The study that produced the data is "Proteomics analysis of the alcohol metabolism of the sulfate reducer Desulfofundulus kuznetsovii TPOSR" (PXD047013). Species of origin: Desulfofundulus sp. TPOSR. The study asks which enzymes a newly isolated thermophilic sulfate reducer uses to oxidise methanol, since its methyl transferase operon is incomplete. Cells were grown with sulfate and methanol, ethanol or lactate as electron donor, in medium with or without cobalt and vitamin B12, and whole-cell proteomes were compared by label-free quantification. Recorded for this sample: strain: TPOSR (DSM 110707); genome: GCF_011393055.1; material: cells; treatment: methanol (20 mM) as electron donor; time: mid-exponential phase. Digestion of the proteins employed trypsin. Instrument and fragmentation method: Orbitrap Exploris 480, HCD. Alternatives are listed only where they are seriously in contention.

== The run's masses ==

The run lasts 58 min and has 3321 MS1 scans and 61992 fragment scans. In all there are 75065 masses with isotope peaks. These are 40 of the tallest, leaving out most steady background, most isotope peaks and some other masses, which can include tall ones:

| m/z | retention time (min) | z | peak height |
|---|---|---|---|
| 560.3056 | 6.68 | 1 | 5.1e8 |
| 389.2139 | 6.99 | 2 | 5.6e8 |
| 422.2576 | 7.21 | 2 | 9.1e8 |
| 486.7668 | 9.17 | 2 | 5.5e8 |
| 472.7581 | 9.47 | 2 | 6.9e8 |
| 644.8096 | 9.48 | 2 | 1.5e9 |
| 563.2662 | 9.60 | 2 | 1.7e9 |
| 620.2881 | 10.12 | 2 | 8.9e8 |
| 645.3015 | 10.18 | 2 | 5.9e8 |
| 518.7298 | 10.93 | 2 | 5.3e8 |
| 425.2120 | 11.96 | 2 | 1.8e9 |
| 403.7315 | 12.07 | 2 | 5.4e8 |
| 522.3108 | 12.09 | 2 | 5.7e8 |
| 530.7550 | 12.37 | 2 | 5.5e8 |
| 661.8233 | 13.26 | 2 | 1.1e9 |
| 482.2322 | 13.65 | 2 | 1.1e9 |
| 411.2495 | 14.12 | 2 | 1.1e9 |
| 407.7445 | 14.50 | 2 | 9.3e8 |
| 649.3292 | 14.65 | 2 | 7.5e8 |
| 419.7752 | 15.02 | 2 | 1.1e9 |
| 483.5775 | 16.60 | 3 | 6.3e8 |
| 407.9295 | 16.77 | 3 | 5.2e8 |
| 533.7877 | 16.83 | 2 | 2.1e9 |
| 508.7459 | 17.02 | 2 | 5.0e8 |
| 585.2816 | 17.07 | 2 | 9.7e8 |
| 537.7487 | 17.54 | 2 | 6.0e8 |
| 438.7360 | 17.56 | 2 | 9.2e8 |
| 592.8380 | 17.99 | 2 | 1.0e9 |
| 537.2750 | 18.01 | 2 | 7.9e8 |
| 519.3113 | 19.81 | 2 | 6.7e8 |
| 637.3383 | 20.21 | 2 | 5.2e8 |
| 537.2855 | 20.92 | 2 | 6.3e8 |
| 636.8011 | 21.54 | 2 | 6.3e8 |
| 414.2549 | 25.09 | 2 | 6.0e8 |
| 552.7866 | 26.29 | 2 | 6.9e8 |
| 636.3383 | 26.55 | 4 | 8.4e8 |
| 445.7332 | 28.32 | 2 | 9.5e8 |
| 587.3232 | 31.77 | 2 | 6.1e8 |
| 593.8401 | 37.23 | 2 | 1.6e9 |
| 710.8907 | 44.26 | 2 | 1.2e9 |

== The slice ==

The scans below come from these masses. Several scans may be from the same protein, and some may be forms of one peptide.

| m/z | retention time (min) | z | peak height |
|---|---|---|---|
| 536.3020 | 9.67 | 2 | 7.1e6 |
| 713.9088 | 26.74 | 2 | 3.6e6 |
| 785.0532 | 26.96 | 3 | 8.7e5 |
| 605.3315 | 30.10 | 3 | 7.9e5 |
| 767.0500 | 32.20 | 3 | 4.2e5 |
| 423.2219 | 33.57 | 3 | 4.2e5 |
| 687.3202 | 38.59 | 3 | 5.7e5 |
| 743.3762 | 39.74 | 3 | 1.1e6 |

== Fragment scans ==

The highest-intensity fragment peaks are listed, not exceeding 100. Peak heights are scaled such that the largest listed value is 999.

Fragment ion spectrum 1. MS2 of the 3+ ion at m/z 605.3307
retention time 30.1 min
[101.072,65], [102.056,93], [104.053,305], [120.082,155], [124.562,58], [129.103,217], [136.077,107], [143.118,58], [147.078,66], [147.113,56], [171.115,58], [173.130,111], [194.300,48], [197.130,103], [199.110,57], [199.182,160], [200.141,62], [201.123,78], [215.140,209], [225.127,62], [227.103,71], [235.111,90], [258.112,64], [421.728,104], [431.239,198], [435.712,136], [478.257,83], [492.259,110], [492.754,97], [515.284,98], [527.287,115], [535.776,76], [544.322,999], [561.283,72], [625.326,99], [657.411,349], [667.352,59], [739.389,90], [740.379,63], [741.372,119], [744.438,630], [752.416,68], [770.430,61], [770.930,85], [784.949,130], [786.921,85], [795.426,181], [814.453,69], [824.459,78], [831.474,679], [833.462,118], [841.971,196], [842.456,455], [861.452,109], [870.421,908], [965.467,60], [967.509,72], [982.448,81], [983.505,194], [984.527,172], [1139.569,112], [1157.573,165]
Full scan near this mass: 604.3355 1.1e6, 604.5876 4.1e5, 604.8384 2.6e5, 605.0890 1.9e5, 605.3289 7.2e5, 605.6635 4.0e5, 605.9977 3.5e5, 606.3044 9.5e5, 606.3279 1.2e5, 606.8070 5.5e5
Fragment matches:
m/z 147.078: y1
m/z 431.239: y3
m/z 544.322: y4
m/z 657.411: y5
m/z 744.438: y6
m/z 831.474: y7
m/z 784.949: y13++
m/z 841.971: y14++
m/z 515.284: b4
m/z 741.372: b6
m/z 870.421: b7
m/z 435.712: b7++
m/z 983.505: b8
m/z 492.259: b8++
m/z 535.776: b9++
m/z 1157.573: b10
m/z 770.430: b13++
m/z 258.112: y2-NH3
m/z 814.453: y7-NH3
m/z 833.462: y14-NH3++
m/z 1139.569: b10-H2O
m/z 173.130: internal IS-CO
m/z 199.110: internal PE-CO
m/z 201.123: internal IS
m/z 227.103: internal PE
m/z 101.072: Imm-Q
m/z 102.056: Imm-E
m/z 104.053: Imm-M
m/z 770.930: b13++ isotope
Proposed sequence: MNLRPEEISSIIRQQ [99%]
Protein: ATP synthase subunit alpha (atpA, A0A6N7IV09, Desulfofundulus thermobenzoicus)

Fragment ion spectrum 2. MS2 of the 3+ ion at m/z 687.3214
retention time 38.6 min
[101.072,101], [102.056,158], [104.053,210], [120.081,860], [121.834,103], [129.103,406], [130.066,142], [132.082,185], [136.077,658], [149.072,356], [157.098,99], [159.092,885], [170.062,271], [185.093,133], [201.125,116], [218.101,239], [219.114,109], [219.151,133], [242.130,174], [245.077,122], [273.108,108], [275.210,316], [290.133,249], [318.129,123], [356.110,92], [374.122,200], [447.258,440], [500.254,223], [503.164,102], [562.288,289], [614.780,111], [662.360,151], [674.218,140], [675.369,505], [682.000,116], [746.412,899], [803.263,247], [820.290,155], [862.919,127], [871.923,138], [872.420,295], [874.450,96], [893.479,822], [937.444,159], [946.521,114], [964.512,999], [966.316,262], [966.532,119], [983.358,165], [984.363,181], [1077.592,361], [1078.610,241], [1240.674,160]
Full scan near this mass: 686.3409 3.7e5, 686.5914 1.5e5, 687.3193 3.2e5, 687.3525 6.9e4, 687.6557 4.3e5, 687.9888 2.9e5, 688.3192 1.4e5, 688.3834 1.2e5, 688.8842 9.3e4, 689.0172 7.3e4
Fragment matches:
m/z 275.210: y2
m/z 447.258: y4
m/z 562.288: y5
m/z 675.369: y6
m/z 746.412: y7
m/z 893.479: y8
m/z 964.512: y9
m/z 1077.592: y10
m/z 1240.674: y11
m/z 871.923: y15++
m/z 937.444: y16++
m/z 318.129: b2
m/z 820.290: b6
m/z 983.358: b7
m/z 129.103: y1-H2O
m/z 946.521: y9-H2O
m/z 862.919: y15-H2O++
m/z 290.133: a2
m/z 219.114: internal AF
m/z 245.077: internal ED
m/z 356.110: internal EDE-H2O
m/z 374.122: internal EDE
m/z 503.164: internal EDEE
m/z 102.056: Imm-E
m/z 104.053: Imm-M
m/z 120.081: Imm-F
m/z 136.077: Imm-Y
m/z 159.092: Imm-W
m/z 984.363: b7 isotope
Proposed sequence: WMEDEEYLAFALDGDKK [99%]
Protein: Glycogen debranching enzyme (Alpha-1,6-glucosidase) (SAMN02745219_02885, A0A1M6KH31, Desulfofundulus thermosubterraneus)

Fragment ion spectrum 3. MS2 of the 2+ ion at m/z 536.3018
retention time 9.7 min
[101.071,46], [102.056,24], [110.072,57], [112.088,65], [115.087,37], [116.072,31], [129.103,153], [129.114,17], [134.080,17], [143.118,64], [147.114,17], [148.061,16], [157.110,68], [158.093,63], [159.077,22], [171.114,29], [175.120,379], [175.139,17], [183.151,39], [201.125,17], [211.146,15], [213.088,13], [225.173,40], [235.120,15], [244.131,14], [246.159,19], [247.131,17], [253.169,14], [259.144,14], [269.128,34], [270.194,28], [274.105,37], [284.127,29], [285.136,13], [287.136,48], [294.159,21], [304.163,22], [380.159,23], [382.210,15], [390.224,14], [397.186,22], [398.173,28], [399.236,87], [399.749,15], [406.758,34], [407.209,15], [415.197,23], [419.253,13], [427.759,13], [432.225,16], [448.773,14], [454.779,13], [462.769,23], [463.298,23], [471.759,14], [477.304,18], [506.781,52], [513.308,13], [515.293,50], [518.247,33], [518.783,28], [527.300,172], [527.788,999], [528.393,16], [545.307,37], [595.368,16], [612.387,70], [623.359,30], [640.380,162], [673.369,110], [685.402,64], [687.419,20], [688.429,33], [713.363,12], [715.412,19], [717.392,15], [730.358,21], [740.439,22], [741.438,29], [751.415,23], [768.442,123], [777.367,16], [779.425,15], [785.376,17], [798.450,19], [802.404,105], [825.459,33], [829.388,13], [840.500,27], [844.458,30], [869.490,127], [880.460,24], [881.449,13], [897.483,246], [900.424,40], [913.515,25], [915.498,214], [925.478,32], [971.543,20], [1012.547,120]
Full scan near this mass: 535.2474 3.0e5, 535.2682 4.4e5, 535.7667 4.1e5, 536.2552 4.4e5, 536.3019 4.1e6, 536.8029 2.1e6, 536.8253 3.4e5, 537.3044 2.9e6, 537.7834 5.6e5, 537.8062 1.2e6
Fragment matches:
m/z 175.120: y1
m/z 304.163: y2
m/z 432.225: y3
m/z 545.307: y4
m/z 915.498: y7
m/z 527.300: b4
m/z 640.380: b5
m/z 768.442: b6
m/z 897.483: b7
m/z 157.110: y1-H2O
m/z 158.093: y1-NH3
m/z 287.136: y2-NH3
m/z 415.197: y3-NH3
m/z 269.128: b2-NH3
m/z 397.186: b3-NH3
m/z 623.359: b5-NH3
m/z 751.415: b6-NH3
m/z 880.460: b7-NH3
m/z 129.114: a1
m/z 612.387: a5
m/z 869.490: a7
m/z 527.788: prec-NH3++
m/z 101.071: Imm-Q
m/z 102.056: Imm-E
m/z 112.088: Imm-R-NH3
Proposed sequence: REQLIQER [90%]; else RELQIQER [5%]
Protein: DNA integrity scanning protein DisA (disA, A0A6N7IPS7, Desulfofundulus thermobenzoicus)

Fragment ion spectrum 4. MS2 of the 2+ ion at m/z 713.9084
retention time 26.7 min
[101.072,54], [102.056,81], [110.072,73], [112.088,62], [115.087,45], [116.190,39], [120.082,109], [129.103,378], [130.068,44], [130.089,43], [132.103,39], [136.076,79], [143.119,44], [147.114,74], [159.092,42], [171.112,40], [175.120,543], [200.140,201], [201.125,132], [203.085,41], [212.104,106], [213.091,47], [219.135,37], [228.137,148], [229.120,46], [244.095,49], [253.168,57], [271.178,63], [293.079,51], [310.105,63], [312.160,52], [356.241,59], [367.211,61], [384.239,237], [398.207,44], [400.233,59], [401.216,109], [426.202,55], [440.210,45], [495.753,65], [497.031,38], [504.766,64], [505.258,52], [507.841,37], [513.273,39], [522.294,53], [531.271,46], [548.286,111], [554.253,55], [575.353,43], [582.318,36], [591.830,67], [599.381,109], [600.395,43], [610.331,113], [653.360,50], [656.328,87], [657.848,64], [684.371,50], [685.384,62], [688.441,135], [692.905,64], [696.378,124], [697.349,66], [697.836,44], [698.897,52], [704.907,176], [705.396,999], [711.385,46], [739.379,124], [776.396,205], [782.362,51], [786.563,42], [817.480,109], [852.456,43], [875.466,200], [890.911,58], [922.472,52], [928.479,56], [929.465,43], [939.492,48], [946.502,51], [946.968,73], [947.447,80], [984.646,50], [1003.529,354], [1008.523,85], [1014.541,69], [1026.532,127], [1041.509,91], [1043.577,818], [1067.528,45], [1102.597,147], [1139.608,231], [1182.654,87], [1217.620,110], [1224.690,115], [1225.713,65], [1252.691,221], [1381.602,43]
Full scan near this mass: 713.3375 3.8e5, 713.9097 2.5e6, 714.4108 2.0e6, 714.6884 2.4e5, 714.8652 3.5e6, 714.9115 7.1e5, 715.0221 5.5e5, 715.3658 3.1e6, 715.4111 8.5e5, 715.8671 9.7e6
Fragment matches:
m/z 175.120: y1
m/z 575.353: y5
m/z 688.441: y6
m/z 817.480: y7
m/z 946.502: y8
m/z 1043.577: y9
m/z 522.294: y9++
m/z 228.137: b2
m/z 384.239: b3
m/z 610.331: b5
m/z 739.379: b6
m/z 852.456: b7
m/z 939.492: b8
m/z 1026.532: b9
m/z 1139.608: b10
m/z 1252.691: b11
m/z 271.178: y2-NH3
m/z 400.233: y7-H2O++
m/z 1182.654: y10-NH3
m/z 591.830: y10-NH3++
m/z 367.211: b3-NH3
m/z 922.472: b8-NH3
m/z 1008.523: b9-H2O
m/z 504.766: b9-H2O++
m/z 505.258: b9-NH3++
m/z 200.140: a2
m/z 356.241: a3
m/z 711.385: a6
m/z 704.907: prec-H2O++
m/z 705.396: prec-NH3++
m/z 201.125: internal IS
m/z 102.056: Imm-E
m/z 112.088: Imm-R-NH3
Proposed sequence: NLRPEEISSIIR [99%]
Protein: ATP synthase subunit alpha (atpA, A0A6N7IV09, Desulfofundulus thermobenzoicus)

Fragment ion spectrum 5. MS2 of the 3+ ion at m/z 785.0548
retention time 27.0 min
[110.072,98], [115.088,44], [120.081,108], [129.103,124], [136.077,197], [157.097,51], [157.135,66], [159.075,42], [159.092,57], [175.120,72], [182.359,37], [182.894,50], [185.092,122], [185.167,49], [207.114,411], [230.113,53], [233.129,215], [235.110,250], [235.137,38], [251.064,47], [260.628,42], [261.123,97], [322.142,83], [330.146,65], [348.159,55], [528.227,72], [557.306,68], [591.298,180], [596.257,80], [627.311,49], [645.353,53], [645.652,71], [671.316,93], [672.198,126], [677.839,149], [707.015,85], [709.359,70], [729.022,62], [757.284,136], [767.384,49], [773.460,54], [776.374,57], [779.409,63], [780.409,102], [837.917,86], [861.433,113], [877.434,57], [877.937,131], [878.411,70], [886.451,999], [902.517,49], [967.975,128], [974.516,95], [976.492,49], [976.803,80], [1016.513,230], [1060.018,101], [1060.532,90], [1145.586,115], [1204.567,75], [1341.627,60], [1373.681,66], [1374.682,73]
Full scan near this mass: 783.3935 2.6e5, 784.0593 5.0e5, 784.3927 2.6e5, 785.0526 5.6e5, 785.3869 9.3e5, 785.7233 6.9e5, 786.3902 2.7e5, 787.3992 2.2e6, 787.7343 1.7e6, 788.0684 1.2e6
Fragment matches:
m/z 175.120: y1
m/z 773.460: y7
m/z 902.517: y8
m/z 1145.586: y10
m/z 1373.681: y12
m/z 780.409: y14++
m/z 837.917: y15++
m/z 886.451: y16++
m/z 967.975: y17++
m/z 1016.513: y18++
m/z 1060.018: y19++
m/z 707.015: y19+++
m/z 235.110: b2
m/z 322.142: b3
m/z 877.434: y16-H2O++
m/z 877.937: y16-NH3++
m/z 207.114: a2
m/z 157.097: internal SP-CO
m/z 185.092: internal SP
m/z 233.129: internal PY-CO
m/z 261.123: internal PY
m/z 330.146: internal SPY-H2O
m/z 348.159: internal SPY
m/z 120.081: Imm-F
m/z 136.077: Imm-Y
m/z 1374.682: y12 isotope
Proposed sequence: SFSPYPDSVEVNEEKNLATAR [99%]
Protein: Glycogen debranching enzyme (Alpha-1,6-glucosidase) (SAMN02745219_02885, A0A1M6KH31, Desulfofundulus thermosubterraneus)

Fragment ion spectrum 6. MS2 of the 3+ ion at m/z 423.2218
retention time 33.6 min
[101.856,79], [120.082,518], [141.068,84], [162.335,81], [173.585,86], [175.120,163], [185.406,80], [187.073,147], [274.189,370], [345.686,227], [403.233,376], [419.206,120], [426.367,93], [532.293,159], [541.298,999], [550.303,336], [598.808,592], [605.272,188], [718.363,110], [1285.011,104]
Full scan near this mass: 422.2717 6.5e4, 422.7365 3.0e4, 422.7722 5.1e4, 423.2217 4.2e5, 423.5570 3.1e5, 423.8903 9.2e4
Fragment matches:
m/z 175.120: y1
m/z 274.189: y2
m/z 403.233: y3
m/z 550.303: y4
m/z 541.298: y8++
m/z 598.808: y9++
m/z 187.073: b2
m/z 605.272: b5
m/z 718.363: b6
m/z 532.293: y4-H2O
m/z 419.206: internal DFR
m/z 120.082: Imm-F
Proposed sequence: ADFRDIFEVR [99%]
Protein: Glycogen debranching enzyme (Alpha-1,6-glucosidase) (SAMN02745219_02885, A0A1M6KH31, Desulfofundulus thermosubterraneus)

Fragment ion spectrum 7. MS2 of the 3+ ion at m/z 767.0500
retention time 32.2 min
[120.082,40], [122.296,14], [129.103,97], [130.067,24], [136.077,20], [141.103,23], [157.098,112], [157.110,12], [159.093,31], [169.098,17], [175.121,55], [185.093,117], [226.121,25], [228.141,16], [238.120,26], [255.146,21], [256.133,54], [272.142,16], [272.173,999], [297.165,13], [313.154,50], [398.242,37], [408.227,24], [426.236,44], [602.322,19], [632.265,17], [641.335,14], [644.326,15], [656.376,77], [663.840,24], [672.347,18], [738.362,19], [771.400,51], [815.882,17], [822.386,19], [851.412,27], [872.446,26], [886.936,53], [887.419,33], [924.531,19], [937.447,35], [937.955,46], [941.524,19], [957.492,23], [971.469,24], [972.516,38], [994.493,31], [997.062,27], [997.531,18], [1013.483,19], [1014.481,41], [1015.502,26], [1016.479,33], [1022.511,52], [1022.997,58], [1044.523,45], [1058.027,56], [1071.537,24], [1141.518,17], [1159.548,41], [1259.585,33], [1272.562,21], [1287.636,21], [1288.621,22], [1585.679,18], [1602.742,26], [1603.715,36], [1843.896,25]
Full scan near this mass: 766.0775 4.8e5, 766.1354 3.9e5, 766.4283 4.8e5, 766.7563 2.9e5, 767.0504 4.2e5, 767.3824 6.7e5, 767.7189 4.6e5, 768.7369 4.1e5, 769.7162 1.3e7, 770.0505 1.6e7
Fragment matches:
m/z 175.121: y1
m/z 272.173: y2
m/z 656.376: y6
m/z 771.400: y7
m/z 957.492: y8
m/z 1044.523: y9
m/z 1159.548: y10
m/z 1287.636: y11
m/z 644.326: y11++
m/z 886.936: y15++
m/z 937.447: y16++
m/z 1022.511: y18++
m/z 1058.027: y19++
m/z 185.093: b2
m/z 256.133: b3
m/z 313.154: b4
m/z 426.236: b5
m/z 641.335: b7
m/z 822.386: b15++
m/z 1014.481: b19++
m/z 157.110: y1-H2O
m/z 255.146: y2-NH3
m/z 1141.518: y10-H2O
m/z 1013.483: y18-H2O++
m/z 238.120: b3-H2O
m/z 408.227: b5-H2O
m/z 994.493: b10-H2O
m/z 157.098: a2
m/z 228.141: a3
m/z 398.242: a5
m/z 141.103: internal PA-CO
m/z 169.098: internal PA
m/z 226.121: internal PAG
m/z 159.093: Imm-W
m/z 937.955: y16++ isotope
Proposed sequence: SPAGLTNQGWKDSWDGVIDPR [99%]
Protein: Glycogen debranching enzyme (Alpha-1,6-glucosidase) (SAMN02745219_02885, A0A1M6KH31, Desulfofundulus thermosubterraneus)

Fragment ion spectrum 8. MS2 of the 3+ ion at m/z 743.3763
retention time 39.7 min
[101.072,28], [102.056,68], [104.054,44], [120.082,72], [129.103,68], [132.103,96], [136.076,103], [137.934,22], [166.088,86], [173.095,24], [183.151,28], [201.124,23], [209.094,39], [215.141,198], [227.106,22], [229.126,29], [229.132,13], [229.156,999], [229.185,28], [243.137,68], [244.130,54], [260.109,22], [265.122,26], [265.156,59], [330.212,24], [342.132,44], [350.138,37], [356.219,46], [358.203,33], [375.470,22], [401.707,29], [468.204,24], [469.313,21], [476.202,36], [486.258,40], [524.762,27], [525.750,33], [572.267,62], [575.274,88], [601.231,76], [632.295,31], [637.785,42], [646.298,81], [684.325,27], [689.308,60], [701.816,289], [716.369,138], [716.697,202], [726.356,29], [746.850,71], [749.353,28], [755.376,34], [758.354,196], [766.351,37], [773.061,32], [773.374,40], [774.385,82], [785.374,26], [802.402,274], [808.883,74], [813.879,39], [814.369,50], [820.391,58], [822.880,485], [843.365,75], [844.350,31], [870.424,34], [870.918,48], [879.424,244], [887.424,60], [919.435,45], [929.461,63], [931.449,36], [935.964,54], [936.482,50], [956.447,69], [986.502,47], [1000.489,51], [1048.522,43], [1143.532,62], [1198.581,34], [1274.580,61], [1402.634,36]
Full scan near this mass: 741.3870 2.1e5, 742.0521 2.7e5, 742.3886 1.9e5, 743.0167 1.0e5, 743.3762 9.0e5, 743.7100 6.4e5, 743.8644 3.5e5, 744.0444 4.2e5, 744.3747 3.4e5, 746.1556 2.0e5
Fragment matches:
m/z 132.103: y1
m/z 229.156: y2
m/z 358.203: y3
m/z 476.202: b4
m/z 575.274: b5
m/z 632.295: b6
m/z 689.308: b7
m/z 802.402: b8
m/z 401.707: b8++
m/z 1143.532: b11
m/z 572.267: b11++
m/z 1274.580: b12
m/z 637.785: b12++
m/z 1402.634: b13
m/z 701.816: b13++
m/z 758.354: b14++
m/z 822.880: b15++
m/z 879.424: b16++
m/z 935.964: b17++
m/z 1000.489: b18++
m/z 785.374: b8-NH3
m/z 749.353: b14-H2O++
m/z 813.879: b15-H2O++
m/z 814.369: b15-NH3++
m/z 870.424: b16-H2O++
m/z 870.918: b16-NH3++
m/z 209.094: internal PE-H2O
m/z 215.141: internal LE-CO
m/z 227.106: internal PE
m/z 243.137: internal LE
m/z 260.109: internal MQ
m/z 342.132: internal PED
m/z 356.219: internal LEL
m/z 601.231: internal PEDMQ
m/z 101.072: Imm-Q
m/z 102.056: Imm-E
m/z 104.054: Imm-M
Proposed sequence: SHHNVGGLPEDMQLELIEPL [99%]
Protein: GMP synthase [glutamine-hydrolyzing] (guaA, A0A1M6IVY8, Desulfofundulus thermosubterraneus)

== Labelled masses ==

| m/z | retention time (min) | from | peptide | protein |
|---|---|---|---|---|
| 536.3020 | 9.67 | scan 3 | REQLIQER | disA |
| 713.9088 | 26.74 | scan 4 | NLRPEEISSIIR | atpA |
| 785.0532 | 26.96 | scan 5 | SFSPYPDSVEVNEEKNLATAR | Glycogen debranching enzyme (Alpha-1,6-glucosidase) (A0A1M6KH31) |
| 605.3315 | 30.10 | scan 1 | MNLRPEEISSIIRQQ | atpA |
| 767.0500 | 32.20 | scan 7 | SPAGLTNQGWKDSWDGVIDPR | Glycogen debranching enzyme (Alpha-1,6-glucosidase) (A0A1M6KH31) |
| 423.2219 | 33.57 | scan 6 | ADFRDIFEVR | Glycogen debranching enzyme (Alpha-1,6-glucosidase) (A0A1M6KH31) |
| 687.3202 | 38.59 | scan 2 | WMEDEEYLAFALDGDKK | Glycogen debranching enzyme (Alpha-1,6-glucosidase) (A0A1M6KH31) |
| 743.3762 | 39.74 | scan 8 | SHHNVGGLPEDMQLELIEPL | guaA |

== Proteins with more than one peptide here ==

- Scans 1 and 4: 2 peptides of ATP synthase subunit alpha (atpA, A0A6N7IV09, Desulfofundulus thermobenzoicus). These scans cover residues 1-15 of its 511 residues.
- Scans 2, 5, 6 and 7: 4 peptides of Glycogen debranching enzyme (Alpha-1,6-glucosidase) (SAMN02745219_02885, A0A1M6KH31, Desulfofundulus thermosubterraneus). These scans cover residues 136-145, 182-202, 430-450 and 506-522 of its 726 residues.